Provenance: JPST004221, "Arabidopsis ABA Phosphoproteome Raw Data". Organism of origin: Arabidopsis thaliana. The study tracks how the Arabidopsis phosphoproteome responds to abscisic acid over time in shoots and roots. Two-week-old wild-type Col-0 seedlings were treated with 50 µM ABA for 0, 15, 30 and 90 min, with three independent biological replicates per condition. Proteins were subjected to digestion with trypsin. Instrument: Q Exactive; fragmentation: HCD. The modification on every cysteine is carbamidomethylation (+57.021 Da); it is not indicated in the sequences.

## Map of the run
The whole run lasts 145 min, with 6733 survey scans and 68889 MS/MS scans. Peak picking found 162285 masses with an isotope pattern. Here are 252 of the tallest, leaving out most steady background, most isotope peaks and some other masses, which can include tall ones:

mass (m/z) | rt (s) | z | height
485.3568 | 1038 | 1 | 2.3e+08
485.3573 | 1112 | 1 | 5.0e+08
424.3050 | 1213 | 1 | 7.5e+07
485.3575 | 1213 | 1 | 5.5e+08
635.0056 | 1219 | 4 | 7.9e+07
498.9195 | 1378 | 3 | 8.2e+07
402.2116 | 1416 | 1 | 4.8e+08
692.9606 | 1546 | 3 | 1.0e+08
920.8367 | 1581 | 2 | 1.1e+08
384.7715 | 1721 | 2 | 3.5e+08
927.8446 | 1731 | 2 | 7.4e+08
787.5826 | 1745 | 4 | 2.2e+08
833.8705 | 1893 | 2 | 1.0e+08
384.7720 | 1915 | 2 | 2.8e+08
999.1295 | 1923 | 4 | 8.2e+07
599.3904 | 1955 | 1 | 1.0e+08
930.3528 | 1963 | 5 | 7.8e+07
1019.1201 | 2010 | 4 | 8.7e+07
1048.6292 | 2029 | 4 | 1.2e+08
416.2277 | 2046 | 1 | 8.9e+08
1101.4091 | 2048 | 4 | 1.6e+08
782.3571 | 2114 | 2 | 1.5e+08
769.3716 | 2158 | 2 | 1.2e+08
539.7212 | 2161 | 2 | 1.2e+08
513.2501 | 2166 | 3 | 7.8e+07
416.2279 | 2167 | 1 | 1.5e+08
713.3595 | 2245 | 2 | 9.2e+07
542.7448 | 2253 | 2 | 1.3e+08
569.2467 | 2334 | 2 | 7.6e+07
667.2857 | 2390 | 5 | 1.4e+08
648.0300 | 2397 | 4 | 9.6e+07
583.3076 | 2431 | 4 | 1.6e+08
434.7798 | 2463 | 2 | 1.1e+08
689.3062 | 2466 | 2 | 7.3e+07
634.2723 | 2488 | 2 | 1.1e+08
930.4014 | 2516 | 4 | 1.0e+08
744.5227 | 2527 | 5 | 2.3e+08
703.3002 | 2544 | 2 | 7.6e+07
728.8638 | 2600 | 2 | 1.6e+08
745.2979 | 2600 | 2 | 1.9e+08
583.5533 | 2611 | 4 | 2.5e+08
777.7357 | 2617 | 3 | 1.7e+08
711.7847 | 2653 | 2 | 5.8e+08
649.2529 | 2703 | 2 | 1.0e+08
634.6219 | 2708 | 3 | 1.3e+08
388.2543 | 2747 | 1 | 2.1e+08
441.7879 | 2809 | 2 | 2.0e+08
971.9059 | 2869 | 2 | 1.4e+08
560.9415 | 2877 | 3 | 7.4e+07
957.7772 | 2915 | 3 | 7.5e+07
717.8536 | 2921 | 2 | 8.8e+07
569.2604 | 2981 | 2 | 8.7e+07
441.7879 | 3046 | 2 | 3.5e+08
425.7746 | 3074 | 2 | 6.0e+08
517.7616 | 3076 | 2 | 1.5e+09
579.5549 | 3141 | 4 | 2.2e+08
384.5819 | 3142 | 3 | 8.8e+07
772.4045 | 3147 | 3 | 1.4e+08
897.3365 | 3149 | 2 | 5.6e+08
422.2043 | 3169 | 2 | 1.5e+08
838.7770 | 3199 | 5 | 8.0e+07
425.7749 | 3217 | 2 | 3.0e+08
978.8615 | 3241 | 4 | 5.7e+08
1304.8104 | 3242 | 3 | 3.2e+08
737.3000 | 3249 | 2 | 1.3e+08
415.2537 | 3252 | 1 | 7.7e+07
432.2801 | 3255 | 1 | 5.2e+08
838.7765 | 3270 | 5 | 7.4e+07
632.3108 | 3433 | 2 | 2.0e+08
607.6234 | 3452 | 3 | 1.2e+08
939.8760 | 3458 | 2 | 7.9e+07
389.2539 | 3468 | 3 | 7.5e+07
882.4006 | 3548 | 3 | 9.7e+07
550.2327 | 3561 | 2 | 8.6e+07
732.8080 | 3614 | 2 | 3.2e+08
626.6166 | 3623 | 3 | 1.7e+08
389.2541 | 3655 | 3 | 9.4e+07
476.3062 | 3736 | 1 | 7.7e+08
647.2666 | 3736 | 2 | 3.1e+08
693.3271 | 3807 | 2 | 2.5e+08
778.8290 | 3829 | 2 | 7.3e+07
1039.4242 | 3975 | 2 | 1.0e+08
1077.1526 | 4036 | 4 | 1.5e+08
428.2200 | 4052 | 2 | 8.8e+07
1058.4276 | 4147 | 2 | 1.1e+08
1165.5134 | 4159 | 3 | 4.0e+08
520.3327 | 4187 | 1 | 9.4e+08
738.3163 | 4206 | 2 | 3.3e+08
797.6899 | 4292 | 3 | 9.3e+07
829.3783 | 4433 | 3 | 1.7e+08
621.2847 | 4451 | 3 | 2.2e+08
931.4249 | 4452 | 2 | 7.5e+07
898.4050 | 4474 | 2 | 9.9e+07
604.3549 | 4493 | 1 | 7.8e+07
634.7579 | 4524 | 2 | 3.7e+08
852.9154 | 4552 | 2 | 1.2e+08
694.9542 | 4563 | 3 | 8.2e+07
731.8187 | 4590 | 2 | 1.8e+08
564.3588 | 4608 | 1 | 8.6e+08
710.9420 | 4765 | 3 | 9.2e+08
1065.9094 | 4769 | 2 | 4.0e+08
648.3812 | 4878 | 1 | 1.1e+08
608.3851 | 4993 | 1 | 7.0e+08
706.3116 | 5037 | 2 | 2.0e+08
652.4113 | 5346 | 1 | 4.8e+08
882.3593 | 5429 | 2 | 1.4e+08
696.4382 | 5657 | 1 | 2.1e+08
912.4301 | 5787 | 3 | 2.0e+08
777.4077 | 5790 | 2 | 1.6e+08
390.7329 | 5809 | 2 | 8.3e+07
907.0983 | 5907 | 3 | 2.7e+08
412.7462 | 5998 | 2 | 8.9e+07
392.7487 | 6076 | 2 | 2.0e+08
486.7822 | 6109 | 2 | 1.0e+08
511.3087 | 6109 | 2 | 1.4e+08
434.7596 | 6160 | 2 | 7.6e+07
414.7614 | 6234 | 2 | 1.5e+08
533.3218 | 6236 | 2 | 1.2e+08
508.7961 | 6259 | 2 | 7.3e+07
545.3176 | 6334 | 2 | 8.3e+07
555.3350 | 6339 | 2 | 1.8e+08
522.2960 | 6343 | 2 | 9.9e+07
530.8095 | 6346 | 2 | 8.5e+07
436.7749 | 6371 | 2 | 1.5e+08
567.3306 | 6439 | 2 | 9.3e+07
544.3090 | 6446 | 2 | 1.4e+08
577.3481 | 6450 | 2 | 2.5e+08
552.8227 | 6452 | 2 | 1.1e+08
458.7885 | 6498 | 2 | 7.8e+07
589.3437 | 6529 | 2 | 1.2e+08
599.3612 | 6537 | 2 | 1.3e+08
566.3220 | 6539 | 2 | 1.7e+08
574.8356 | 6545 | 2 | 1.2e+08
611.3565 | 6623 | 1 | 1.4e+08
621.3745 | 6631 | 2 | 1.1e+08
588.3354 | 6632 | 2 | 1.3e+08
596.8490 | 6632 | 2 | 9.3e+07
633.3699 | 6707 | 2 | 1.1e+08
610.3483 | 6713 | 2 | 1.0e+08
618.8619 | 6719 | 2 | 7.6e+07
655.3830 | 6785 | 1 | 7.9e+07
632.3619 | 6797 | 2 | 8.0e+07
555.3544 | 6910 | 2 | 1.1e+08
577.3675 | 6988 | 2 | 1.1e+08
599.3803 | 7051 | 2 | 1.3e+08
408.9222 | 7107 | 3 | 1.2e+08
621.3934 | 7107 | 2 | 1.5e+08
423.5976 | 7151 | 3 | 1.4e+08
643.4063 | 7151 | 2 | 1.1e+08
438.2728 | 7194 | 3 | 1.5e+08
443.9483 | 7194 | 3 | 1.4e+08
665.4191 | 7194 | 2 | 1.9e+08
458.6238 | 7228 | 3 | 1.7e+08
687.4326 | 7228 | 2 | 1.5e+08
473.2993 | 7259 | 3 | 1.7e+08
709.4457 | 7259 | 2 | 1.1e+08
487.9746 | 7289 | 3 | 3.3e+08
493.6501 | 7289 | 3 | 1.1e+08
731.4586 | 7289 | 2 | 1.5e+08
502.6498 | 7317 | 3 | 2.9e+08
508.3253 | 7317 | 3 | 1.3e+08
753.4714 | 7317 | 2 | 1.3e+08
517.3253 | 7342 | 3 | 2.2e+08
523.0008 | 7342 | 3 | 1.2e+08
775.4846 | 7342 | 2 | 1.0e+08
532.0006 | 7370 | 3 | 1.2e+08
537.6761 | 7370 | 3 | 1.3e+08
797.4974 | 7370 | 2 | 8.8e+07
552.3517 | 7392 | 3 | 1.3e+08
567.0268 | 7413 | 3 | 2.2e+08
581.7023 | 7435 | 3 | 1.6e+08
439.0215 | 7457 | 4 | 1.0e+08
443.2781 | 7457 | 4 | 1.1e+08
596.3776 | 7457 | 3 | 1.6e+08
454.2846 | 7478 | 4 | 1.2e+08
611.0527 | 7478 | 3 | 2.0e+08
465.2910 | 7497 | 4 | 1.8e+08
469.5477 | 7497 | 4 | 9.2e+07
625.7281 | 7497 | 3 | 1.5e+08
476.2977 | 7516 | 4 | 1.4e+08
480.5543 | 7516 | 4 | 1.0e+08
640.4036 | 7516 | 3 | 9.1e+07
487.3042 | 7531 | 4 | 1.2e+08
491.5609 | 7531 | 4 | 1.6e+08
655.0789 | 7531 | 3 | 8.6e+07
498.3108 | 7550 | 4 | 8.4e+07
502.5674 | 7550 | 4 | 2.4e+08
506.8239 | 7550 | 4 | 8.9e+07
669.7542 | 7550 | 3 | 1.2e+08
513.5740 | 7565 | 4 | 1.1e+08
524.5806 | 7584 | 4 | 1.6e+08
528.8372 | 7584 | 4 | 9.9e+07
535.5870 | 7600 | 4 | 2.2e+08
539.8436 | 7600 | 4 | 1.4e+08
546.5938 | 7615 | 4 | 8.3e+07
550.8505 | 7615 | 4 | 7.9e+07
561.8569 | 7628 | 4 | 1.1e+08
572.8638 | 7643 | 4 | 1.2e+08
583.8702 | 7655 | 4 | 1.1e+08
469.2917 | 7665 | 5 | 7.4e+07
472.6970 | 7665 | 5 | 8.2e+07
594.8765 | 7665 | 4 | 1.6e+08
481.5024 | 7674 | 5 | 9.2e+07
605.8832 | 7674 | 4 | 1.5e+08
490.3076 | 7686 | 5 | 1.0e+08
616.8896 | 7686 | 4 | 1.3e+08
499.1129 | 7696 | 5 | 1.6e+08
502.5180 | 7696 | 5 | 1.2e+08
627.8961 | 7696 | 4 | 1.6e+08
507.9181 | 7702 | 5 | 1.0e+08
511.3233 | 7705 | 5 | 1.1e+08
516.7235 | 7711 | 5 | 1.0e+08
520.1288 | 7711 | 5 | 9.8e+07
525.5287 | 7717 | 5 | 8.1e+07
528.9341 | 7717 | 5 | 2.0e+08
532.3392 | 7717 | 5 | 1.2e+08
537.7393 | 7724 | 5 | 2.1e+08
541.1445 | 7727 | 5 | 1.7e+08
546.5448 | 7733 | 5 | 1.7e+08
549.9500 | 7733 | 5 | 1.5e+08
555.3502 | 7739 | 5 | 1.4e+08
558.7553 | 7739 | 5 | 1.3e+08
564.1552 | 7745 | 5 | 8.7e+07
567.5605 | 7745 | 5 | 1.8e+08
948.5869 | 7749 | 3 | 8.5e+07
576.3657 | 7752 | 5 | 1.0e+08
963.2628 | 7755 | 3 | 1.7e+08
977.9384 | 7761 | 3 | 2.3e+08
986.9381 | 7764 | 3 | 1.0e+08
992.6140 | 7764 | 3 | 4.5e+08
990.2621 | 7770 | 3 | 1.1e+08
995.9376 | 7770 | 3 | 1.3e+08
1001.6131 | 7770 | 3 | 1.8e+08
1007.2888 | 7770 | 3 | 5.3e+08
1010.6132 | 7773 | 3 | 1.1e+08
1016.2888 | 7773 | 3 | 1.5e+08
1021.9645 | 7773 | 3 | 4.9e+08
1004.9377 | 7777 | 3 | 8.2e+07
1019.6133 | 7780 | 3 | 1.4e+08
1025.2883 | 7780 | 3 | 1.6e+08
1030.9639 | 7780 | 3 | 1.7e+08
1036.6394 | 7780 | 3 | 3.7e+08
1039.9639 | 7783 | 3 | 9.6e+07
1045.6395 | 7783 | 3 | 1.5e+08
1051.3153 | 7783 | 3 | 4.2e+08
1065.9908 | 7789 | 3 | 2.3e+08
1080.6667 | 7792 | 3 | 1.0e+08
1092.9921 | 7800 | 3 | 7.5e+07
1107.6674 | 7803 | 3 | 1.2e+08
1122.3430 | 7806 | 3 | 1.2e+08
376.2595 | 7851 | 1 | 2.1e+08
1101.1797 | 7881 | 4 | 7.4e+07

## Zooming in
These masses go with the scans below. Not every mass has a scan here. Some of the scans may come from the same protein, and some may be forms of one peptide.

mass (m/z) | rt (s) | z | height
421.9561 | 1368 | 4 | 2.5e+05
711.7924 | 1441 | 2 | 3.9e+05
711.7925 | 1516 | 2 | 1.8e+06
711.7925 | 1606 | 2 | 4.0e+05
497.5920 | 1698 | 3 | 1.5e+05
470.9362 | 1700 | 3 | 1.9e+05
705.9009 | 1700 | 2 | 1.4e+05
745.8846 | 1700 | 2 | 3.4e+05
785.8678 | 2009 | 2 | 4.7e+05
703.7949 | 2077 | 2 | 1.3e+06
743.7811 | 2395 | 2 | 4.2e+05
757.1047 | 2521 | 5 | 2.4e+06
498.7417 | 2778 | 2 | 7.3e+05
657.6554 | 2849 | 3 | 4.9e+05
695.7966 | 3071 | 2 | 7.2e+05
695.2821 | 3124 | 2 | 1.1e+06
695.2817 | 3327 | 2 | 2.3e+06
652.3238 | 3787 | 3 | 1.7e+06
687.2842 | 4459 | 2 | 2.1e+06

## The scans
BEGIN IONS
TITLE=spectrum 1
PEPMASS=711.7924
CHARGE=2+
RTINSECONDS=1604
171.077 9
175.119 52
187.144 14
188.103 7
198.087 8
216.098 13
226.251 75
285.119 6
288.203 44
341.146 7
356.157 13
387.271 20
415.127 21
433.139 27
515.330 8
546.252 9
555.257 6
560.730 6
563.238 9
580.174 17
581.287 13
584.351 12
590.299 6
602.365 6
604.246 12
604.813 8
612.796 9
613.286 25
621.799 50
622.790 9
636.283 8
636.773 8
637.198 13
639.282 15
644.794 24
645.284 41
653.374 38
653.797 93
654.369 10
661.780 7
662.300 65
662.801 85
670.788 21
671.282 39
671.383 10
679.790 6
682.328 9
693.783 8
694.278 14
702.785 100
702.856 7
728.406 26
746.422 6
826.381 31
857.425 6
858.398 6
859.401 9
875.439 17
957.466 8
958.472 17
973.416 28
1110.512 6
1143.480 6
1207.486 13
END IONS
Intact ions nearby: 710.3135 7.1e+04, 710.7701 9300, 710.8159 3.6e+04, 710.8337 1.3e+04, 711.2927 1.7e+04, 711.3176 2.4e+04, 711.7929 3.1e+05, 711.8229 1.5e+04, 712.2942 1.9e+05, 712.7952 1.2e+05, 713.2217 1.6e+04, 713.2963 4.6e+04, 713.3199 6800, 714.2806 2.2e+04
Explained peaks:
- 175.119: y1+
- 188.103: a2+
- 198.087: b2-H2O+
- 216.098: b2+
- 285.119: b3-H2O+
- 288.203: y2+
- 387.271: y3+
- 433.139: b4-NH3+
- 515.330: y4+
- 555.257: y10-H3PO4++
- 560.730: y9++
- 580.174: b5-NH3+
- 584.351: y5-H3PO4+
- 604.246: y10++
- 637.198: b6-NH3+
- 662.801: precursor-H3PO4++
- 671.383: y6-H3PO4+
- 679.790: precursor-CH4SO++
- 682.328: y5+
- 702.785: precursor-H2O++
- 728.406: y7-H3PO4+
- 826.381: y7+
- 875.439: y8-H3PO4+
- 973.416: y8+
- 1143.480: y10-CH4SO+
- 1207.486: y10+
Peptide call: QSSM[+15.9949]M[+15.9949]GSS[+79.9663]QVIR
Certainty: 95%
Also possible: QSSM[+15.9949]M[+15.9949]GS[+79.9663]SQVIR (confidence 5%)
Same sequence; the site is what is uncertain.
From: Sugar transporter ERD6-like 6 (At1g75220, Q9FRL3)

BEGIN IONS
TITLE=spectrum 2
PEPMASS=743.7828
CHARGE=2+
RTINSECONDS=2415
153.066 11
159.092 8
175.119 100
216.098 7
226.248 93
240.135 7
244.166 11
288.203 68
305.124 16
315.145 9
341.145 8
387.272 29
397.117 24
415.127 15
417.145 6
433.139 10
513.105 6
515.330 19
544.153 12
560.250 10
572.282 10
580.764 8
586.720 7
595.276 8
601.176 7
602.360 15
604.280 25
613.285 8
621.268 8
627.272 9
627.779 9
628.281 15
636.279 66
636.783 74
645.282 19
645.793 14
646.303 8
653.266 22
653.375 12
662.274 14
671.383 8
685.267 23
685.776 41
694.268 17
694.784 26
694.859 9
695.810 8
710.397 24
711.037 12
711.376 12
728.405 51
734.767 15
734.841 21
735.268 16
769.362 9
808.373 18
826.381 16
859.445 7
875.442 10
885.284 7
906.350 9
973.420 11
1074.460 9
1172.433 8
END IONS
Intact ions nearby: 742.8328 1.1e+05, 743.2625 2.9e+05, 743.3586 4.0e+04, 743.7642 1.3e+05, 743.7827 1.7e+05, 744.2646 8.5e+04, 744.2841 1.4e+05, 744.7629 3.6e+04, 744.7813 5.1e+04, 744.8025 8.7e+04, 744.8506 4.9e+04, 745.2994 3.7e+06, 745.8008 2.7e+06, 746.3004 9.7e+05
Relative to scan 1, this peptide measures about 63.98 Da heavier. Recurring here: that scan's b2+, y1+, y2+, y3+, y4+, y7+ and y8+.
Explained peaks:
- 175.119: y1+
- 216.098: b2+
- 288.203: y2+
- 387.272: y3+
- 515.330: y4+
- 602.360: y5+
- 671.383: y6-H3PO4+
- 694.784: precursor-H3PO4++
- 728.405: y7-H3PO4+
- 734.767: precursor-H2O++
- 735.268: precursor-NH3++
- 769.362: y6+
- 808.373: y7-H2O+
- 826.381: y7+
- 875.442: y8-H3PO4+
- 973.420: y8+
Peptide call: QSS[+79.9663]MM[+15.9949]GS[+79.9663]SQVIR
Certainty: 50%
Also possible: QSS[+79.9663]M[+15.9949]MGS[+79.9663]SQVIR (confidence 30%); QS[+79.9663]SMM[+15.9949]GS[+79.9663]SQVIR (confidence 5%); anything else (confidence 15%)
Same sequence; the site is what is uncertain.
From: Sugar transporter ERD6-like 6 (At1g75220, Q9FRL3)

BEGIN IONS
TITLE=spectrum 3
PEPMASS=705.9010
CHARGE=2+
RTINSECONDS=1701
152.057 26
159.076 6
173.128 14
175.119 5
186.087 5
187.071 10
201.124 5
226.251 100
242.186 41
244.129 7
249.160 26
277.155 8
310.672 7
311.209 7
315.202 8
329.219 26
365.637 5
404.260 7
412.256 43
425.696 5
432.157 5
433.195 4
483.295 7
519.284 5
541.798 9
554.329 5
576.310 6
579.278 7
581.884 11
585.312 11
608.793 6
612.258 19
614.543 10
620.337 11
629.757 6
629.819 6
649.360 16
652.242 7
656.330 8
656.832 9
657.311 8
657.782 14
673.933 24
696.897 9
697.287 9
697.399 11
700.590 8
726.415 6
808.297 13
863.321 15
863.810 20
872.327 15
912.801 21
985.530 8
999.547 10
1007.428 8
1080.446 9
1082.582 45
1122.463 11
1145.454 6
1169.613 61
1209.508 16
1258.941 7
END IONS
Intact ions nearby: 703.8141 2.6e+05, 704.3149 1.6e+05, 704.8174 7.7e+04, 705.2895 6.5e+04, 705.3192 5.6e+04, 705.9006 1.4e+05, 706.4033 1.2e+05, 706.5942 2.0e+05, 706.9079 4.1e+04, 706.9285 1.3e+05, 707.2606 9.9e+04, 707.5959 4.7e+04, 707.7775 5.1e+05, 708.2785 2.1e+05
Explained peaks:
- 201.124: y2-NH3+
- 242.186: b2+
- 244.129: int TAA
- 311.209: b3-H2O+
- 315.202: y3+
- 329.219: b3+
- 412.256: y4+
- 483.295: y5+
- 541.798: y12++
- 554.329: y6+
- 576.310: y13-H2O++
- 585.312: y13++
- 649.360: y14++
- 696.897: precursor-H2O++
- 697.399: precursor-H2O++ M+1
- 726.415: y8+
- 985.530: y11+
- 999.547: b11+
- 1082.582: y12+
- 1169.613: y13+
Peptide call: IKSPSATTAAAPPAK
Certainty: 99%
From: Probable transcription factor At1g61730 (At1g61730, Q9SYA9)

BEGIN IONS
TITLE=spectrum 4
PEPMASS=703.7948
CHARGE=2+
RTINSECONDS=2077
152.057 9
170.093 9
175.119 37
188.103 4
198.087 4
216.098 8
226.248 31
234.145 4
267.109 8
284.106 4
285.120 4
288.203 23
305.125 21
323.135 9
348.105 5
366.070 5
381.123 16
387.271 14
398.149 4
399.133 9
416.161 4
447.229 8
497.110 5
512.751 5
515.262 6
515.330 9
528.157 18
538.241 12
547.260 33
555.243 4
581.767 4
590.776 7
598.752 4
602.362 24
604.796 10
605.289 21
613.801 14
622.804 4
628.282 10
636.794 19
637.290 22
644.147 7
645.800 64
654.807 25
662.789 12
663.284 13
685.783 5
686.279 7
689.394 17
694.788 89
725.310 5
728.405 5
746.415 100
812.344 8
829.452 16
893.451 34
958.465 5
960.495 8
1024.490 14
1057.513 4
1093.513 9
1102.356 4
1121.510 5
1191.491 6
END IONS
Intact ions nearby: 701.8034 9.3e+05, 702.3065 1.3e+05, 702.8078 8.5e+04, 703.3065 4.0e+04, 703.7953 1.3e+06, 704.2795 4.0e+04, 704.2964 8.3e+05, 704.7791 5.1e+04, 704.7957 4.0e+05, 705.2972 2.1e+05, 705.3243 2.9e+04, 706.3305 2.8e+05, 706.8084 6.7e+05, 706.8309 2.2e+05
Against scan 1, the neutral mass is about 16.00 Da lighter. Shared peaks include scan 1's b2+, y1+, y2+, y3+ and y4+. Shifted by that mass: scan 1's y10+ to 1191.491.
Explained peaks:
- 175.119: y1+
- 188.103: a2+
- 198.087: b2-H2O+
- 216.098: b2+
- 285.120: b3-H3PO4+
- 288.203: y2+
- 366.070: b3-NH3+
- 387.271: y3+
- 416.161: b4-H3PO4+
- 447.229: y8++
- 497.110: b4-NH3+
- 512.751: y9++
- 515.330: y4+
- 547.260: y10-H3PO4++
- 590.776: y11-H3PO4++
- 602.362: y5+
- 644.147: b5-NH3+
- 654.807: precursor-H3PO4++
- 689.394: y6+
- 694.788: precursor-H2O++
- 728.405: y7-H2O+
- 746.415: y7+
- 829.452: y8-CH4SO+
- 893.451: y8+
- 960.495: y9-CH4SO+
- 1024.490: y9+
- 1093.513: y10-H3PO4+
- 1102.356: b10-NH3+
- 1191.491: y10+
Peptide call: QSS[+79.9663]MM[+15.9949]GSSQVIR
Certainty: 99%
From: Sugar transporter ERD6-like 6 (At1g75220, Q9FRL3)

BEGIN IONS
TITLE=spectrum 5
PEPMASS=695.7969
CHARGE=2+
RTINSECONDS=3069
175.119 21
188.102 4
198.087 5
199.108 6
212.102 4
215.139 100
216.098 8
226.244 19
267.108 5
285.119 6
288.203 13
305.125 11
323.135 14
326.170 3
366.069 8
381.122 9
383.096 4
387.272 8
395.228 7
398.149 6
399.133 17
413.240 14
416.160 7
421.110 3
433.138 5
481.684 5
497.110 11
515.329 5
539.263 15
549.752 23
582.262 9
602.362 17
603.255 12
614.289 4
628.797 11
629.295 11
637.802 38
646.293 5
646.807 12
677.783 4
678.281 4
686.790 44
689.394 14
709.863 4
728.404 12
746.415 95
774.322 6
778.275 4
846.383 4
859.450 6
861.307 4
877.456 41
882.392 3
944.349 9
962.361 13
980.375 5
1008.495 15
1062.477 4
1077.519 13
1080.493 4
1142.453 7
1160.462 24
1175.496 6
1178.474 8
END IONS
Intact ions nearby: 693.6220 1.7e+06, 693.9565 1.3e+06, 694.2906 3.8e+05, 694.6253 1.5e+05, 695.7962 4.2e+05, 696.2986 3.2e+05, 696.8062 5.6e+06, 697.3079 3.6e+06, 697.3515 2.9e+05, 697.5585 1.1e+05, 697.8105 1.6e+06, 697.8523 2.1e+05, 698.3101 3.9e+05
Compared with scan 4, the neutral mass is about 16.00 Da lighter. Shared peaks include that scan's b2+, y1+, y2+, y3+, y4+, y5+, y6+ and y7+. Shifted by that mass: scan 4's y8+ to 877.456, y9+ to 1008.495, y10+ to 1175.496.
Explained peaks:
- 175.119: y1+
- 188.102: a2+
- 198.087: b2-H2O+
- 216.098: b2+
- 285.119: b3-H3PO4+
- 288.203: y2+
- 366.069: b3-NH3+
- 383.096: b3+
- 387.272: y3+
- 416.160: b4-H3PO4+
- 497.110: b4-NH3+
- 515.329: y4+
- 539.263: y10-H3PO4++
- 602.362: y5+
- 646.807: precursor-H3PO4++
- 686.790: precursor-H2O++
- 689.394: y6+
- 728.404: y7-H2O+
- 746.415: y7+
- 859.450: y8-H2O+
- 877.456: y8+
- 1008.495: y9+
- 1077.519: y10-H3PO4+
- 1175.496: y10+
Peptide call: QSS[+79.9663]MMGSSQVIR
Certainty: 99%
From: Sugar transporter ERD6-like 6 (At1g75220, Q9FRL3)

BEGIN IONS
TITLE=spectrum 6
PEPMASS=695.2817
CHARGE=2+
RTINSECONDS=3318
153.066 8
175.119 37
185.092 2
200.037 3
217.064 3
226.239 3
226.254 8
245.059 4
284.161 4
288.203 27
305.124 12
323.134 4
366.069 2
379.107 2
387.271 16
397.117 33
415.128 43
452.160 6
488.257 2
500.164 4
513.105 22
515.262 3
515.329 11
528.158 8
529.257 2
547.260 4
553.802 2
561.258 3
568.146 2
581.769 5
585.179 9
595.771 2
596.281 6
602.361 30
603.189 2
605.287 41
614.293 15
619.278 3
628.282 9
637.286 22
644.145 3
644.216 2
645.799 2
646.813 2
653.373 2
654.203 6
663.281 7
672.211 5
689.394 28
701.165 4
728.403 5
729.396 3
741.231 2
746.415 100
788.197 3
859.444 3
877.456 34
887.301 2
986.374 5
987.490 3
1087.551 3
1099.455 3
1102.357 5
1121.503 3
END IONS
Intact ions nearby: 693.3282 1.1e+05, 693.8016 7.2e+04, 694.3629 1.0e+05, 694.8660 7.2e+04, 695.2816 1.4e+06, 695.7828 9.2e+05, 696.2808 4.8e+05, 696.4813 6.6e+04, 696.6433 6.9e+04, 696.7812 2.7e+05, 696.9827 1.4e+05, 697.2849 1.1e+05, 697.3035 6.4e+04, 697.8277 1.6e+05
Against scan 4, this peptide measures about 17.03 Da lighter. The peaks in common include that scan's y1+, y2+, y3+, y4+, y5+, y6+ and y7+.
Explained peaks:
- 175.119: y1+
- 288.203: y2+
- 366.069: b3+
- 387.271: y3+
- 415.128: b4-H3PO4+
- 513.105: b4+
- 515.329: y4+
- 547.260: y10-H3PO4++
- 602.361: y5+
- 603.189: b6-H3PO4+
- 644.145: b5+
- 663.281: precursor-CH4SO++
- 689.394: y6+
- 701.165: b6+
- 728.403: y7-H2O+
- 746.415: y7+
- 788.197: b7+
- 859.444: y8-H2O+
- 877.456: y8+
- 1102.357: b10+
Peptide call: [-17.0265]-QSS[+79.9663]M[+15.9949]MGSSQVIR
Certainty: 90%
Also possible: [-17.0265]-QS[+79.9663]SM[+15.9949]MGSSQVIR (confidence 5%)
Same sequence; the site is what is uncertain.
From: Sugar transporter ERD6-like 6 (At1g75220, Q9FRL3)

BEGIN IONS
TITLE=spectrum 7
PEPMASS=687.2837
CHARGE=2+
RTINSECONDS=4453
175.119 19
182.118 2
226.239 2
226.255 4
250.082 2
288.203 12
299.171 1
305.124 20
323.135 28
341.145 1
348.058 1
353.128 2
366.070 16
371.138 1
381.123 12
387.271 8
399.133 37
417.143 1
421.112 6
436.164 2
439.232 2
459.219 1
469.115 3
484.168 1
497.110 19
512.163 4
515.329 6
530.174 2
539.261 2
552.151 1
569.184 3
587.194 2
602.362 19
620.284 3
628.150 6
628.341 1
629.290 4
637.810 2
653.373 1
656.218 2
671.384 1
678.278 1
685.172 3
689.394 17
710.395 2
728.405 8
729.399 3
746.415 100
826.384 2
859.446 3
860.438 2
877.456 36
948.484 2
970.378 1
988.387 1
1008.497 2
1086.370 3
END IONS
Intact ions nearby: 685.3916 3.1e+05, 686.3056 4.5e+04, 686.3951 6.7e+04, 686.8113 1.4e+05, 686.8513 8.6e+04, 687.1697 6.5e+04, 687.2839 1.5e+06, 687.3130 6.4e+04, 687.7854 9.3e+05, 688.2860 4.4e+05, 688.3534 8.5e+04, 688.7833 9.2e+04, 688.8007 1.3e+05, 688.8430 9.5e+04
Against scan 6, the neutral mass is about 16.00 Da lighter. Shared peaks include scan 6's y1+, y2+, y3+, y4+, y5+, y6+, y7+ and y8+. Moved by the same mass: that scan's b4+ to 497.110, b5+ to 628.150, b6+ to 685.172, b10+ to 1086.370.
Explained peaks:
- 175.119: y1+
- 288.203: y2+
- 348.058: b3-H2O+
- 366.070: b3+
- 387.271: y3+
- 399.133: b4-H3PO4+
- 439.232: y8++
- 469.115: a4+
- 497.110: b4+
- 515.329: y4+
- 530.174: b5-H3PO4+
- 539.261: y10-H3PO4++
- 587.194: b6-H3PO4+
- 602.362: y5+
- 628.150: b5+
- 671.384: y6-H2O+
- 678.278: precursor-H2O++
- 685.172: b6+
- 689.394: y6+
- 728.405: y7-H2O+
- 746.415: y7+
- 859.446: y8-H2O+
- 877.456: y8+
- 988.387: b10-H3PO4+
- 1008.497: y9+
- 1086.370: b10+
Peptide call: [-17.0265]-QSS[+79.9663]MMGSSQVIR
Certainty: 75%
Also possible: [-17.0265]-QS[+79.9663]SMMGSSQVIR (confidence 25%)
Same sequence; the site is what is uncertain.
From: Sugar transporter ERD6-like 6 (At1g75220, Q9FRL3)

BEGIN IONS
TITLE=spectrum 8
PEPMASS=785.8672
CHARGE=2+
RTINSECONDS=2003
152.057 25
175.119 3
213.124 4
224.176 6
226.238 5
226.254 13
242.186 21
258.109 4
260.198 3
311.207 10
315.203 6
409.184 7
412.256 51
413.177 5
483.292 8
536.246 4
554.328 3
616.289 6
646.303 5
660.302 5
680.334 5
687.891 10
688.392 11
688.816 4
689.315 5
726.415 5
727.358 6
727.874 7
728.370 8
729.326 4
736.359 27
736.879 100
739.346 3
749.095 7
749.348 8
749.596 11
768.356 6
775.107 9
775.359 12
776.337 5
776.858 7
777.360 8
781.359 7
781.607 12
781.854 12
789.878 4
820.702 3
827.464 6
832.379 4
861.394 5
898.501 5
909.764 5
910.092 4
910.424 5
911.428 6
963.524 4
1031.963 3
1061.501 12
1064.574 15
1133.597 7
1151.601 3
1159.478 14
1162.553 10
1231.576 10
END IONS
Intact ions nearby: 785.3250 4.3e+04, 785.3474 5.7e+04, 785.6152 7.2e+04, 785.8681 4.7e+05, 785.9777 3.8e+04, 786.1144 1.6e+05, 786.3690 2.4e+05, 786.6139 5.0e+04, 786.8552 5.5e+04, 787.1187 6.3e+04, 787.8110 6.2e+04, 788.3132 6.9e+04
Compared with scan 3, this peptide measures about 159.93 Da heavier. Recurring here: that scan's b2+, y3+, y4+, y5+, y6+ and y8+. Shifted by that mass, divided by the ion's charge: scan 3's b11+ to 1159.478, y14++ to 729.326.
Explained peaks:
- 224.176: b2-H2O+
- 242.186: b2+
- 311.207: b3-H3PO4+
- 315.203: y3+
- 409.184: b3+
- 412.256: y4+
- 483.292: y5+
- 554.328: y6+
- 616.289: y13-H3PO4++
- 646.303: b6-H3PO4+
- 680.334: y14-H3PO4++
- 726.415: y8+
- 729.326: y14++
- 736.879: precursor-H3PO4++
- 776.858: precursor-H2O++
- 777.360: precursor-NH3++
- 827.464: y9+
- 898.501: y10+
- 1061.501: b11-H3PO4+
- 1064.574: y12-H3PO4+
- 1159.478: b11+
- 1162.553: y12+
- 1231.576: y13-H3PO4+
Peptide call: IKS[+79.9663]PS[+79.9663]ATTAAAPPAK
Certainty: 99%
From: Probable transcription factor At1g61730 (At1g61730, Q9SYA9)

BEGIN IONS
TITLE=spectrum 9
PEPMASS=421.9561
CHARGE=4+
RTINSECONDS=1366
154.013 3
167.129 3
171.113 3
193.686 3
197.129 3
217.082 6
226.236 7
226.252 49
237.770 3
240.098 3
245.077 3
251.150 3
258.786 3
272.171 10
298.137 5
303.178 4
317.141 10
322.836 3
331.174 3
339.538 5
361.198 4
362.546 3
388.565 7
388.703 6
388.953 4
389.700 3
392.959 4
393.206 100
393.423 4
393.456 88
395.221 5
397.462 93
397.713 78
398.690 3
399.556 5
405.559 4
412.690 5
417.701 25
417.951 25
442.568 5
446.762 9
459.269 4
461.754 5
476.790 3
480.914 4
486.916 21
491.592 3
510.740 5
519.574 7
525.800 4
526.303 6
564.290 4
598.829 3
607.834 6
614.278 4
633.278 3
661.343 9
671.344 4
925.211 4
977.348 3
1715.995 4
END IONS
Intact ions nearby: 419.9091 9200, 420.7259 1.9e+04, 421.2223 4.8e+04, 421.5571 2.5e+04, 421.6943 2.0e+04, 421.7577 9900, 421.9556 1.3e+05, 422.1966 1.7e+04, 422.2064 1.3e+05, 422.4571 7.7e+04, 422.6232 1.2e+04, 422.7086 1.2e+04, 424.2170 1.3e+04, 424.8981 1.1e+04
Explained peaks:
- 303.178: y2+
- 331.174: y6++
- 339.538: y9+++
- 395.221: y7++
- 397.462: precursor-H3PO4++++
- 397.713: precursor-H3PO4++++ M+1
- 417.701: precursor-NH3++++
- 417.951: precursor-NH3++++ M+1
- 459.269: y8++
- 519.574: y13+++
- 564.290: y5+
- 607.834: y11-H3PO4++
- 661.343: y6+
Peptide call: KDEES[+79.9663]VKKPGGFQR
Certainty: 70%
Also possible: anything else (confidence 30%)
From: Probable transcription factor At1g61730 (At1g61730, Q9SYA9), if the peptide is right

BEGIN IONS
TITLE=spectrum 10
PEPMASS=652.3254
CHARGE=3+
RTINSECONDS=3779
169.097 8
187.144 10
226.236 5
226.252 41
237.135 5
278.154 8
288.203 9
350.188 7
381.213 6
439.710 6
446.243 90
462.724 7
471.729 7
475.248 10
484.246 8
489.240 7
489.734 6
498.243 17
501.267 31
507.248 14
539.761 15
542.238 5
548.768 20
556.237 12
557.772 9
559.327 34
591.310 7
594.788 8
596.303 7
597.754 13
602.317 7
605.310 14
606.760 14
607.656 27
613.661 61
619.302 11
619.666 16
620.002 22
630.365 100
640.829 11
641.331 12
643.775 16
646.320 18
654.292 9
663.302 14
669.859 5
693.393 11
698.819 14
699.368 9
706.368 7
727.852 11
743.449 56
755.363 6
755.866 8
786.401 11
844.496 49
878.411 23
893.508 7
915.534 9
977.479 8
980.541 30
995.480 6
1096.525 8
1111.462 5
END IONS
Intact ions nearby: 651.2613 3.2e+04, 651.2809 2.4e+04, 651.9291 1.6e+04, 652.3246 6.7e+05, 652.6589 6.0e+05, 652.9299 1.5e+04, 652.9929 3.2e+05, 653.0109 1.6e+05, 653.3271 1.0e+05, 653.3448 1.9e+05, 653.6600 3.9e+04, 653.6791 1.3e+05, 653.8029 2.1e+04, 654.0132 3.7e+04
Explained peaks:
- 169.097: int PA
- 278.154: y2+
- 350.188: b6++
- 446.243: y4+
- 471.729: b9-H3PO4++
- 501.267: b4+
- 507.248: b10-H3PO4++
- 556.237: b10++
- 557.772: b11-H3PO4++
- 559.327: y5+
- 597.754: b11-H2O++
- 606.760: b11++
- 619.666: precursor-H3PO4+++
- 620.002: precursor-H3PO4+++ M+1
- 630.365: y6+
- 646.320: precursor-H2O+++
- 654.292: b12-H2O++
- 663.302: b12++
- 698.819: b13++
- 699.368: b6+
- 706.368: b14-H3PO4++
- 727.852: y14++
- 743.449: y7+
- 755.363: b14++
- 755.866: b14++ M+1
- 786.401: b7+
- 844.496: y8+
- 915.534: y9+
- 1111.462: b10+
Peptide call: KKEDPTSS[+79.9663]SATLALPAMK
Certainty: 60%
Also possible: KKEDPTSSS[+79.9663]ATLALPAMK (confidence 25%); KKEDPTS[+79.9663]SSATLALPAMK (confidence 10%)
Same sequence; the site is what is uncertain.
From: Probable transcription factor At1g61730 (At1g61730, Q9SYA9)
Further peaks fit a co-eluting peptide: VHVGQGQDGVSSINVVYAK (3+), giving b2+ 237.135, y3+ 381.213, y6+ 693.393, b9+ 878.411, y8+ 893.508, b10+ 977.479, y9+ 980.541

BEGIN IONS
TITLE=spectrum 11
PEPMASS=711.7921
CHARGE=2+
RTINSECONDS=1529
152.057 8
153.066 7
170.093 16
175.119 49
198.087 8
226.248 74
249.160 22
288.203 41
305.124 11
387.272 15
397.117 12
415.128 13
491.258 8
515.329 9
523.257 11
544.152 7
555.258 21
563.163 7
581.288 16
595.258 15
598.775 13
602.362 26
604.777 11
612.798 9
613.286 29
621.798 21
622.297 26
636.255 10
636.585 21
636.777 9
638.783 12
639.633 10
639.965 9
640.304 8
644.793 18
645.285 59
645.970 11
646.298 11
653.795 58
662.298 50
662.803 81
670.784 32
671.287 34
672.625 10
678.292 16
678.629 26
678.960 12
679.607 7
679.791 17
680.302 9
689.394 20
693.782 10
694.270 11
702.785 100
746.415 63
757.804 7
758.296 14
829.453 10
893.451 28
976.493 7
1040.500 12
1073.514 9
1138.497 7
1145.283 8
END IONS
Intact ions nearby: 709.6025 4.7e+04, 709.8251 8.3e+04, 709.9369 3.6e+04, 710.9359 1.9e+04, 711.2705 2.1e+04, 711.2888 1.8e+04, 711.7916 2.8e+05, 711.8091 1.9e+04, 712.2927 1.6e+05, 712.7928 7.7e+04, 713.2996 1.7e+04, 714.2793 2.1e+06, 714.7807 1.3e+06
Same precursor as scan 1. A modification may sit on another residue here, which would move the fragments between the two sites. Recurring here: scan 1's y1+, y2+, y3+ and y4+.
Explained peaks:
- 175.119: y1+
- 198.087: b2-H2O+
- 288.203: y2+
- 387.272: y3+
- 515.329: y4+
- 555.258: y10-H3PO4++
- 598.775: y11-H3PO4++
- 602.362: y5+
- 662.803: precursor-H3PO4++
- 679.791: precursor-CH4SO++
- 689.394: y6+
- 702.785: precursor-H2O++
- 746.415: y7+
- 829.453: y8-CH4SO+
- 893.451: y8+
- 976.493: y9-CH4SO+
Peptide call: QSS[+79.9663]M[+15.9949]M[+15.9949]GSSQVIR
Certainty: 85%
Also possible: QS[+79.9663]SM[+15.9949]M[+15.9949]GSSQVIR (confidence 15%)
Same sequence; the site is what is uncertain.
From: Sugar transporter ERD6-like 6 (At1g75220, Q9FRL3)

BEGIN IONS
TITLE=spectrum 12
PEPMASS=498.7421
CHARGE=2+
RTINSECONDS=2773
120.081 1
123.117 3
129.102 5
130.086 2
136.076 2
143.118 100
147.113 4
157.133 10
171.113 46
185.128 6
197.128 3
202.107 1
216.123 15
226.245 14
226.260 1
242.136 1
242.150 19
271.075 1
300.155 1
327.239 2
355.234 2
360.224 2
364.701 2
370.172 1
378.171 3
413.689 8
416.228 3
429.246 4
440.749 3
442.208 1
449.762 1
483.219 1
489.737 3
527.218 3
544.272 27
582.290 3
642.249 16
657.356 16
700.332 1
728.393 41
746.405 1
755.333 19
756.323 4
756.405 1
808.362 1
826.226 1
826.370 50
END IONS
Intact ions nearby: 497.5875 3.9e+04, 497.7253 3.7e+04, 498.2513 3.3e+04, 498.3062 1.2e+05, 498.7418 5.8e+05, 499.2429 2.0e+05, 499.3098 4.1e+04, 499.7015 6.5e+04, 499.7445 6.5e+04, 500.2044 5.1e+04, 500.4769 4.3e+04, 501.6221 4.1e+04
Explained peaks:
- 129.102: y1-H2O+
- 130.086: y1-NH3+
- 143.118: a2+
- 147.113: y1+
- 157.133: int IA-CO
- 171.113: b2+
- 185.128: int IA
- 242.150: b3+
- 300.155: int ALD
- 327.239: a4+
- 355.234: b4+
- 360.224: y3+
- 364.701: y7-H3PO4++
- 378.171: y6++
- 413.689: y7++
- 429.246: y4-H3PO4+
- 489.737: precursor-H2O++
- 527.218: y4+
- 544.272: y5-H3PO4+
- 642.249: y5+
- 657.356: y6-H3PO4+
- 728.393: y7-H3PO4+
- 755.333: y6+
- 808.362: y7-H2O+
- 826.370: y7+
Peptide call: GIALDS[+79.9663]NVK
Certainty: 99%
From: Probable transcription factor At1g61730 (At1g61730, Q9SYA9)

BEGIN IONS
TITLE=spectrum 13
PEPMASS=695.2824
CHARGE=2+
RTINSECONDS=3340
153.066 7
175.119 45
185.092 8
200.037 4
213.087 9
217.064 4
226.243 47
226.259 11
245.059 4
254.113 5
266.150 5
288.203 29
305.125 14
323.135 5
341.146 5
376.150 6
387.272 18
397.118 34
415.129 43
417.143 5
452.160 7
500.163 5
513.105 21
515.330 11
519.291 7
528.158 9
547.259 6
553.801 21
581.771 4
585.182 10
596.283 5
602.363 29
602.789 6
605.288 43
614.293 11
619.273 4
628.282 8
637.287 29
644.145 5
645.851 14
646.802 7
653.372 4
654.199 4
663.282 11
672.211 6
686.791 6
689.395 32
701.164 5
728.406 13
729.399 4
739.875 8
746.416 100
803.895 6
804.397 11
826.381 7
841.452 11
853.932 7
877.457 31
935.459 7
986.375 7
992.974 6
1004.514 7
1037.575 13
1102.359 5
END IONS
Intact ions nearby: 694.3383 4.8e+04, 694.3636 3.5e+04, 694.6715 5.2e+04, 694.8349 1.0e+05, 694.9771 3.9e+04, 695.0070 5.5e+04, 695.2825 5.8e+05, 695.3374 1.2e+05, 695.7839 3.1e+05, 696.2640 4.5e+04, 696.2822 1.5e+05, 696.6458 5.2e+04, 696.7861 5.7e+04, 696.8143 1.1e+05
The same precursor as scan 6 and at about the same time. The peaks in common include scan 6's y1+, y2+, y3+, y4+, y5+, y6+, y7+ and y8+.
Explained peaks:
- 175.119: y1+
- 288.203: y2+
- 387.272: y3+
- 415.129: b4-H3PO4+
- 513.105: b4+
- 515.330: y4+
- 547.259: y10-H3PO4++
- 602.363: y5+
- 644.145: b5+
- 663.282: precursor-CH4SO++
- 689.395: y6+
- 701.164: b6+
- 728.406: y7-H2O+
- 746.416: y7+
- 877.457: y8+
- 1102.359: b10+
Peptide call: [-17.0265]-QSS[+79.9663]M[+15.9949]MGSSQVIR
Certainty: 85%
Also possible: [-17.0265]-QS[+79.9663]SM[+15.9949]MGSSQVIR (confidence 15%)
Same sequence; the site is what is uncertain.
From: Sugar transporter ERD6-like 6 (At1g75220, Q9FRL3)

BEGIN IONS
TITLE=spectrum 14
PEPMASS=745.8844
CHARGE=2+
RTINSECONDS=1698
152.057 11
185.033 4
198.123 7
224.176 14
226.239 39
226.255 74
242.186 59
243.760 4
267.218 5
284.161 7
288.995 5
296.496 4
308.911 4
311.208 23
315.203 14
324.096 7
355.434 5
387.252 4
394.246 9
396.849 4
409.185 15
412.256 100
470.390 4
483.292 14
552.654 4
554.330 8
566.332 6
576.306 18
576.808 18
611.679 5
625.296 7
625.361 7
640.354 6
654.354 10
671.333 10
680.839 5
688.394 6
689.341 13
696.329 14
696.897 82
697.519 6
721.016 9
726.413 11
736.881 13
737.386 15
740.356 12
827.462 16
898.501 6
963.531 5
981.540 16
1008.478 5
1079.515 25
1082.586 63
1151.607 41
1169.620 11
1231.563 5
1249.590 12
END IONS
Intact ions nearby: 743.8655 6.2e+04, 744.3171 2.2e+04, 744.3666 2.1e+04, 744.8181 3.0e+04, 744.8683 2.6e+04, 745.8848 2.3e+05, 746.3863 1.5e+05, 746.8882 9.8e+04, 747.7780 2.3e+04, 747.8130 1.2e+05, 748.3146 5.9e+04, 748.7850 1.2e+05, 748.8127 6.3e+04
Against scan 8, this peptide measures about 79.97 Da lighter. Recurring here: scan 8's b3+, y3+, y4+, y5+, y6+, y8+, y9+ and y10+. Moved by the same mass, divided by the ion's charge: scan 8's b11+ to 1079.515, y12+ to 1082.586, y14++ to 689.341.
Explained peaks:
- 224.176: b2-H2O+
- 242.186: b2+
- 311.208: b3-H3PO4+
- 315.203: y3+
- 394.246: y4-H2O+
- 409.185: b3+
- 412.256: y4+
- 483.292: y5+
- 554.330: y6+
- 566.332: b6-H3PO4+
- 576.306: y13-H3PO4++
- 576.808: y13-H3PO4++ M+1
- 625.296: y13++
- 625.361: y7+
- 640.354: y14-H3PO4++
- 689.341: y14++
- 696.897: precursor-H3PO4++
- 726.413: y8+
- 736.881: precursor-H2O++
- 737.386: precursor-H2O++ M+1
- 827.462: y9+
- 898.501: y10+
- 981.540: b11-H3PO4+
- 1008.478: b10+
- 1079.515: b11+
- 1082.586: y12+
- 1151.607: y13-H3PO4+
- 1231.563: y13-H2O+
- 1249.590: y13+
Peptide call: IKS[+79.9663]PSATTAAAPPAK
Certainty: 99%
From: Probable transcription factor At1g61730 (At1g61730, Q9SYA9)

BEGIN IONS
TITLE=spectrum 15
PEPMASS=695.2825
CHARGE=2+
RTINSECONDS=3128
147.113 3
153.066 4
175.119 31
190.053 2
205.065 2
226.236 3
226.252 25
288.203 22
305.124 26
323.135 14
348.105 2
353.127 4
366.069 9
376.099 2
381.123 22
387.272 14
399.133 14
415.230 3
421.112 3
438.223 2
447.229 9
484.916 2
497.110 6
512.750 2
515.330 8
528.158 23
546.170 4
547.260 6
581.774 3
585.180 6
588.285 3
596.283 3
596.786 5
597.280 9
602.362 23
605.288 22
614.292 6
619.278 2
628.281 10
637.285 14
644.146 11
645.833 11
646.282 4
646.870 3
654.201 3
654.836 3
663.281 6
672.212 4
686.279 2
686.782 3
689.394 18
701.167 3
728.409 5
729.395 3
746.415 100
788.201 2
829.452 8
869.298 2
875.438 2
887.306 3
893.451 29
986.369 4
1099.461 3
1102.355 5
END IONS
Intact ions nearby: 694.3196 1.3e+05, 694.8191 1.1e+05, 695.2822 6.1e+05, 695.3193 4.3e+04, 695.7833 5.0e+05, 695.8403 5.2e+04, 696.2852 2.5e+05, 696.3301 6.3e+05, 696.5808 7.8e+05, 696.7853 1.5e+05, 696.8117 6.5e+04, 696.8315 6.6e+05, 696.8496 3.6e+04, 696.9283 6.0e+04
The same precursor as scan 13, but 4 min earlier. A modification may sit on another residue here, which would move the fragments between the two sites. Recurring here: that scan's b10+, y1+, y2+, y3+, y4+, y5+, y6+ and y7+.
Explained peaks:
- 175.119: y1+
- 205.065: int M[+15.9949]G
- 288.203: y2+
- 366.069: b3+
- 387.272: y3+
- 399.133: b4-H3PO4+
- 415.230: y8-CH4SO++
- 438.223: y8-H2O++
- 447.229: y8++
- 497.110: b4+
- 512.750: y9++
- 515.330: y4+
- 546.170: b5-H3PO4+
- 547.260: y10-H3PO4++
- 602.362: y5+
- 644.146: b5+
- 663.281: precursor-CH4SO++
- 686.279: precursor-H2O++
- 686.782: precursor-H2O++ M+1
- 689.394: y6+
- 701.167: b6+
- 728.409: y7-H2O+
- 729.395: y7-NH3+
- 746.415: y7+
- 788.201: b7+
- 829.452: y8-CH4SO+
- 875.438: y8-H2O+
- 893.451: y8+
- 1102.355: b10+
Peptide call: [-17.0265]-QSS[+79.9663]MM[+15.9949]GSSQVIR
Certainty: 75%
Also possible: [-17.0265]-QS[+79.9663]SMM[+15.9949]GSSQVIR (confidence 25%)
Same sequence; the site is what is uncertain.
From: Sugar transporter ERD6-like 6 (At1g75220, Q9FRL3)

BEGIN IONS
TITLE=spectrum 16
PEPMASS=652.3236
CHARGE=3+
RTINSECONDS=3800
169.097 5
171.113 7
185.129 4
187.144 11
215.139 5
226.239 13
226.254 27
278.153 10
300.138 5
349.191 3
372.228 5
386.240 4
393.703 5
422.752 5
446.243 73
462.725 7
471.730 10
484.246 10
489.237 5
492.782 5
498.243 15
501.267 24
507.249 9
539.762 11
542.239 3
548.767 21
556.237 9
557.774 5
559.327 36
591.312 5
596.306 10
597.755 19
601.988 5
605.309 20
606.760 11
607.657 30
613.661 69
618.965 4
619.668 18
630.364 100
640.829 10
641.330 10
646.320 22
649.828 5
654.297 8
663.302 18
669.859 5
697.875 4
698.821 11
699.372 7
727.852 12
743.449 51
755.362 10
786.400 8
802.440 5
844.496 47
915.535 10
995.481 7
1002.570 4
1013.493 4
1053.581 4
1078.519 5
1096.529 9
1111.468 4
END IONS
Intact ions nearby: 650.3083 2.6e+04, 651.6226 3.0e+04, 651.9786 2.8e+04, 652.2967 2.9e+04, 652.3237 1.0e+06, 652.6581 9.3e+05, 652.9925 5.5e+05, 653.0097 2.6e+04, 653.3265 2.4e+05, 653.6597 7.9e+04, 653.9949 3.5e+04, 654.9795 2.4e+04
Explained peaks:
- 169.097: int PA
- 185.129: int LA
- 187.144: int TL-CO
- 215.139: int TL
- 278.153: y2+
- 300.138: int PAM
- 349.191: y3+
- 372.228: y7++
- 386.240: b3+
- 393.703: b7++
- 422.752: y8++
- 446.243: y4+
- 471.730: b9-H3PO4++
- 492.782: y10-H2O++
- 501.267: b4+
- 507.249: b10-H3PO4++
- 556.237: b10++
- 557.774: b11-H3PO4++
- 559.327: y5+
- 597.755: b11-H2O++
- 606.760: b11++
- 619.668: precursor-H3PO4+++
- 630.364: y6+
- 646.320: precursor-H2O+++
- 649.828: b13-H3PO4++
- 654.297: b12-H2O++
- 663.302: b12++
- 698.821: b13++
- 699.372: b6+
- 727.852: y14++
- 743.449: y7+
- 755.362: b14++
- 786.400: b7+
- 844.496: y8+
- 915.535: y9+
- 1002.570: y10+
- 1013.493: b10-H3PO4+
- 1111.468: b10+
Peptide call: KKEDPTSS[+79.9663]SATLALPAMK
Certainty: 85%
Also possible: KKEDPTSSS[+79.9663]ATLALPAMK (confidence 10%)
Same sequence; the site is what is uncertain.
From: Probable transcription factor At1g61730 (At1g61730, Q9SYA9)

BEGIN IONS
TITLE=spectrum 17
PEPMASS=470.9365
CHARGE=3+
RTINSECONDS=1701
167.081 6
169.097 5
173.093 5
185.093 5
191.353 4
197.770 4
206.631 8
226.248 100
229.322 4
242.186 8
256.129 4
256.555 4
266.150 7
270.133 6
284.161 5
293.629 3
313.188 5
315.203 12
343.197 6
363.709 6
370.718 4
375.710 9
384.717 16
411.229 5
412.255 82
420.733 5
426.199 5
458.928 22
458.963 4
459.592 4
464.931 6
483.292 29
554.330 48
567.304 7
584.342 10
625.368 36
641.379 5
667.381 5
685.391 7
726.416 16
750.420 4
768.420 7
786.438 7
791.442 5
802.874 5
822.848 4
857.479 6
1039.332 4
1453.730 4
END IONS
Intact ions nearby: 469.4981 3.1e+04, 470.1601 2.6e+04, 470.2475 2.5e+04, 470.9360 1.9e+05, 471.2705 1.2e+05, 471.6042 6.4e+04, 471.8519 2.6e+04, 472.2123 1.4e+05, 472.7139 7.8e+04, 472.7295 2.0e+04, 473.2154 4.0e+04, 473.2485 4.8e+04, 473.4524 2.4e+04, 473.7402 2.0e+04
The same neutral mass as scan 3, in a different charge state and at about the same time. Shared peaks include scan 3's b2+, y3+, y4+, y5+, y6+ and y8+.
Explained peaks:
- 167.081: int SP-H2O
- 169.097: int AP
- 173.093: int AT
- 185.093: int SP
- 206.631: y4++
- 242.186: b2+
- 256.129: int PSA
- 266.150: int APP
- 284.161: b6-NH3++
- 313.188: y7++
- 315.203: y3+
- 343.197: b7++
- 363.709: y8++
- 384.717: b8-H2O++
- 412.255: y4+
- 420.733: b9-NH3++
- 464.931: precursor-H2O+++
- 483.292: y5+
- 554.330: y6+
- 584.342: b6+
- 625.368: y7+
- 667.381: b7-H2O+
- 685.391: b7+
- 726.416: y8+
- 768.420: b8-H2O+
- 786.438: b8+
- 857.479: b9+
Peptide call: IKSPSATTAAAPPAK
Certainty: 99%
From: Probable transcription factor At1g61730 (At1g61730, Q9SYA9)

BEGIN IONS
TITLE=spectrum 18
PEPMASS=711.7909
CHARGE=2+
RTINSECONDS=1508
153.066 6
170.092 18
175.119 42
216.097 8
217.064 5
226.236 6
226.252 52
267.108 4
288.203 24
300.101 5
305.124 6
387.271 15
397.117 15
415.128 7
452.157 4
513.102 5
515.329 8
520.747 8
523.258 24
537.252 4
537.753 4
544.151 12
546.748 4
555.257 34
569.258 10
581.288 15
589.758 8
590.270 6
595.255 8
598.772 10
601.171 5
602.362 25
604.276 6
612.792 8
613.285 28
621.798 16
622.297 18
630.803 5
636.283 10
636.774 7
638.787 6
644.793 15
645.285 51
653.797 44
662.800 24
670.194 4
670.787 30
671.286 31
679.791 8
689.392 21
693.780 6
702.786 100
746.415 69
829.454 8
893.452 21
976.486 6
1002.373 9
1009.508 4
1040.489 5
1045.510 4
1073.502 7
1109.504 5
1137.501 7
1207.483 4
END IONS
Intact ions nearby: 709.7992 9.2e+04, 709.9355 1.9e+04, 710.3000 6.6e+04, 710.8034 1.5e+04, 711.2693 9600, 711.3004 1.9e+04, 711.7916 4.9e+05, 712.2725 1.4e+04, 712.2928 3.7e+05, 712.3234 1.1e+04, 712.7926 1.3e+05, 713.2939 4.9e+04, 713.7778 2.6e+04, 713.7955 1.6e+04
The same precursor as scan 11 and at about the same time. Shared peaks include scan 11's y1+, y2+, y3+, y4+, y5+, y6+, y7+ and y8+.
Explained peaks:
- 175.119: y1+
- 216.097: b2+
- 288.203: y2+
- 387.271: y3+
- 513.102: b4-NH3+
- 515.329: y4+
- 520.747: y9++
- 555.257: y10-H3PO4++
- 598.772: y11-H3PO4++
- 602.362: y5+
- 662.800: precursor-H3PO4++
- 670.194: b6-CH4SO+
- 679.791: precursor-CH4SO++
- 689.392: y6+
- 702.786: precursor-H2O++
- 746.415: y7+
- 829.454: y8-CH4SO+
- 893.452: y8+
- 976.486: y9-CH4SO+
- 1040.489: y9+
- 1109.504: y10-H3PO4+
- 1207.483: y10+
Peptide call: QSS[+79.9663]M[+15.9949]M[+15.9949]GSSQVIR
Certainty: 99%
From: Sugar transporter ERD6-like 6 (At1g75220, Q9FRL3)

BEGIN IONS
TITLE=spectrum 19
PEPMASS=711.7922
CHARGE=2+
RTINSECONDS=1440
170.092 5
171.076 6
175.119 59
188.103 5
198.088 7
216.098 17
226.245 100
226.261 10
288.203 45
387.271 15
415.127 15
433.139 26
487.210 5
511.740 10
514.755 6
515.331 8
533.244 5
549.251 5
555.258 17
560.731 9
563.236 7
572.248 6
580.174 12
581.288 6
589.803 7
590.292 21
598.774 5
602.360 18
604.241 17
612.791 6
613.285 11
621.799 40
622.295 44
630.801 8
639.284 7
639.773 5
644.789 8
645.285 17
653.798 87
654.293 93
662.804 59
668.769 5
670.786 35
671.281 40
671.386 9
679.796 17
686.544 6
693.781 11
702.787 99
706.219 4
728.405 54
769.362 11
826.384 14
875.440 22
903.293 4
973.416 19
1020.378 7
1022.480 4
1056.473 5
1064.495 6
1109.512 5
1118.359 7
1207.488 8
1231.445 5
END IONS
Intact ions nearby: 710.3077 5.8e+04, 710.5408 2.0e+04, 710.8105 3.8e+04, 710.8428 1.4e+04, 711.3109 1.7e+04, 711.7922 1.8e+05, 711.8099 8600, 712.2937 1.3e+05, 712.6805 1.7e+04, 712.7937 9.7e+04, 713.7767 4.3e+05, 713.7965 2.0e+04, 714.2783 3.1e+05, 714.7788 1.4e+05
Same precursor as scan 11. A modification may sit on another residue here, which would move the fragments between the two sites. Recurring here: that scan's y1+, y2+, y3+, y4+ and y5+.
Explained peaks:
- 175.119: y1+
- 188.103: a2+
- 198.088: b2-H2O+
- 216.098: b2+
- 288.203: y2+
- 387.271: y3+
- 433.139: b4-NH3+
- 487.210: y8++
- 511.740: y9-H3PO4++
- 515.331: y4+
- 555.258: y10-H3PO4++
- 560.731: y9++
- 572.248: y10-CH4SO++
- 580.174: b5-NH3+
- 598.774: y11-H3PO4++
- 602.360: y5+
- 604.241: y10++
- 662.804: precursor-H3PO4++
- 671.386: y6-H3PO4+
- 679.796: precursor-CH4SO++
- 702.787: precursor-H2O++
- 728.405: y7-H3PO4+
- 769.362: y6+
- 826.384: y7+
- 875.440: y8-H3PO4+
- 973.416: y8+
- 1022.480: y9-H3PO4+
- 1109.512: y10-H3PO4+
- 1118.359: b10-NH3+
- 1207.488: y10+
- 1231.445: b11-NH3+
Peptide call: QSSM[+15.9949]M[+15.9949]GS[+79.9663]SQVIR
Certainty: 95%
From: Sugar transporter ERD6-like 6 (At1g75220, Q9FRL3)

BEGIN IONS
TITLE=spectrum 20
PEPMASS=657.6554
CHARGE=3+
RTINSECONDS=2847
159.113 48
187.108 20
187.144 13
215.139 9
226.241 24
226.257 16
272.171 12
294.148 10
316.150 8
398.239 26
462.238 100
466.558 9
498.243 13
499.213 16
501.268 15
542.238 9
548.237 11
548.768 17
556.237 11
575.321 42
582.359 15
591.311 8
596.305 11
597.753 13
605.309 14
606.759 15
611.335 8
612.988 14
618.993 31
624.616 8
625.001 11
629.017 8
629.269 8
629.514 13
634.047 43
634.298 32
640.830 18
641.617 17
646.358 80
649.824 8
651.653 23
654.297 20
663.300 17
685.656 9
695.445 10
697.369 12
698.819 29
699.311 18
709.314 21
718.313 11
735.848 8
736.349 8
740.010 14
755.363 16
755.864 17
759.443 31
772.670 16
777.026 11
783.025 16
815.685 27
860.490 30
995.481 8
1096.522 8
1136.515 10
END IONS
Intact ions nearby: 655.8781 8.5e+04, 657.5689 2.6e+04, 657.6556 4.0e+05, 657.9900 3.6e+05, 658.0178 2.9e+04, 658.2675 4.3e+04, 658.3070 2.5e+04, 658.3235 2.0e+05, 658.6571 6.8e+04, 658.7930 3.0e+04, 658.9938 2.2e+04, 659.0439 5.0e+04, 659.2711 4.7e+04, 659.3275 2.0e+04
Explained peaks:
- 187.144: int TL-CO
- 215.139: int TL
- 294.148: y2+
- 398.239: y4-CH4SO+
- 462.238: y4+
- 501.268: b4+
- 556.237: b10++
- 575.321: y5+
- 582.359: y6-CH4SO+
- 597.753: b11-H2O++
- 606.759: b11++
- 625.001: precursor-H3PO4+++
- 646.358: y6+
- 651.653: precursor-H2O+++
- 654.297: b12-H2O++
- 663.300: b12++
- 695.445: y7-CH4SO+
- 698.819: b13++
- 735.848: y14++
- 736.349: y14++ M+1
- 755.363: b14++
- 755.864: b14++ M+1
- 759.443: y7+
- 860.490: y8+
Peptide call: KKEDPTSS[+79.9663]SATLALPAM[+15.9949]K
Certainty: 30%
Also possible: KKEDPTS[+79.9663]SSATLALPAM[+15.9949]K (confidence 25%); KKEDPTSSS[+79.9663]ATLALPAM[+15.9949]K (confidence 25%); KKEDPT[+79.9663]SSSATLALPAM[+15.9949]K (confidence 10%)
Same sequence; the site is what is uncertain.
From: Probable transcription factor At1g61730 (At1g61730, Q9SYA9)

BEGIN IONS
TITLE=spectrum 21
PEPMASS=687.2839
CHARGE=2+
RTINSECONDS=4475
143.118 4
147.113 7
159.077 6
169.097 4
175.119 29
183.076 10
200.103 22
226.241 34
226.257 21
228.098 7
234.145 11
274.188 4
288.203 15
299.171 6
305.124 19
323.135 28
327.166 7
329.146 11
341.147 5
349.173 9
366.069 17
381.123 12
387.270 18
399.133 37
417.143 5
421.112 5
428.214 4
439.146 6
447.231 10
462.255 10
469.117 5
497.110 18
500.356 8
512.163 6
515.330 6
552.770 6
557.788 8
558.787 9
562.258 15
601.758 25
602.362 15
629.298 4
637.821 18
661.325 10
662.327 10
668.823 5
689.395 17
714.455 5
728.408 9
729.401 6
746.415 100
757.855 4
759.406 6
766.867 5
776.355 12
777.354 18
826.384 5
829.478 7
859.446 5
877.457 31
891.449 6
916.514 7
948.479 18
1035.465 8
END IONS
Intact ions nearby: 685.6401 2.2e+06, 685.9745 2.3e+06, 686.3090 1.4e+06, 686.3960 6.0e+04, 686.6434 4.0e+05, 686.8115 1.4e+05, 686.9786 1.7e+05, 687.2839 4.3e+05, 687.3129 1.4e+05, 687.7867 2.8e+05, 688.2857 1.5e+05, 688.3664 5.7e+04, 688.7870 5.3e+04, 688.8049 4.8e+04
Relative to scan 6, this peptide measures about 16.00 Da lighter. Recurring here: scan 6's y1+, y2+, y3+, y4+, y5+, y6+, y7+ and y8+. Shifted by that mass: that scan's b4+ to 497.110.
Explained peaks:
- 175.119: y1+
- 288.203: y2+
- 366.069: b3+
- 387.270: y3+
- 399.133: b4-H3PO4+
- 469.117: a4+
- 497.110: b4+
- 515.330: y4+
- 602.362: y5+
- 689.395: y6+
- 728.408: y7-H2O+
- 746.415: y7+
- 859.446: y8-H2O+
- 877.457: y8+
Peptide call: [-17.0265]-QSS[+79.9663]MMGSSQVIR
Certainty: 70%
Also possible: [-17.0265]-QS[+79.9663]SMMGSSQVIR (confidence 30%)
Same sequence; the site is what is uncertain.
From: Sugar transporter ERD6-like 6 (At1g75220, Q9FRL3)

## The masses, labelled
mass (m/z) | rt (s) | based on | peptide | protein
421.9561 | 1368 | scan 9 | KDEES[+79.9663]VKKPGGFQR (uncertain) | At1g61730, if the peptide is right
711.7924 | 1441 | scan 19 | QSSM[+15.9949]M[+15.9949]GS[+79.9663]SQVIR | At1g75220
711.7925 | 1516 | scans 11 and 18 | QSS[+79.9663]M[+15.9949]M[+15.9949]GSSQVIR | At1g75220
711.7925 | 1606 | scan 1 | QSSM[+15.9949]M[+15.9949]GSS[+79.9663]QVIR (site uncertain) | At1g75220
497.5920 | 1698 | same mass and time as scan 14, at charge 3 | IKS[+79.9663]PSATTAAAPPAK | At1g61730
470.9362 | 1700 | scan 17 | IKSPSATTAAAPPAK | At1g61730
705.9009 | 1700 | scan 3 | IKSPSATTAAAPPAK | At1g61730
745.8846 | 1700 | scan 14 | IKS[+79.9663]PSATTAAAPPAK | At1g61730
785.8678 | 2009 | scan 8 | IKS[+79.9663]PS[+79.9663]ATTAAAPPAK | At1g61730
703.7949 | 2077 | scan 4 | QSS[+79.9663]MM[+15.9949]GSSQVIR | At1g75220
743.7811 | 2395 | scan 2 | QSS[+79.9663]MM[+15.9949]GS[+79.9663]SQVIR (site uncertain) | At1g75220
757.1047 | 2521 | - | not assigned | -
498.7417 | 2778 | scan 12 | GIALDS[+79.9663]NVK | At1g61730
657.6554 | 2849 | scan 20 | KKEDPTSS[+79.9663]SATLALPAM[+15.9949]K (site uncertain) | At1g61730
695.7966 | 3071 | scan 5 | QSS[+79.9663]MMGSSQVIR | At1g75220
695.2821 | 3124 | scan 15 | [-17.0265]-QSS[+79.9663]MM[+15.9949]GSSQVIR (site uncertain) | At1g75220
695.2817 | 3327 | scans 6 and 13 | [-17.0265]-QSS[+79.9663]M[+15.9949]MGSSQVIR (site uncertain) | At1g75220
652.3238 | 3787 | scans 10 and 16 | KKEDPTSS[+79.9663]SATLALPAMK (site uncertain) | At1g61730
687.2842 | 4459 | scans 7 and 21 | [-17.0265]-QSS[+79.9663]MMGSSQVIR (site uncertain) | At1g75220

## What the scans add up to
- Scans 3, 8, 10, 12, 14, 16, 17 and 20: 3 peptides of Probable transcription factor At1g61730 (At1g61730, Q9SYA9). These scans cover residues 47-61, 106-123 and 248-256 of its 376 residues. Scan 9 may belong here too.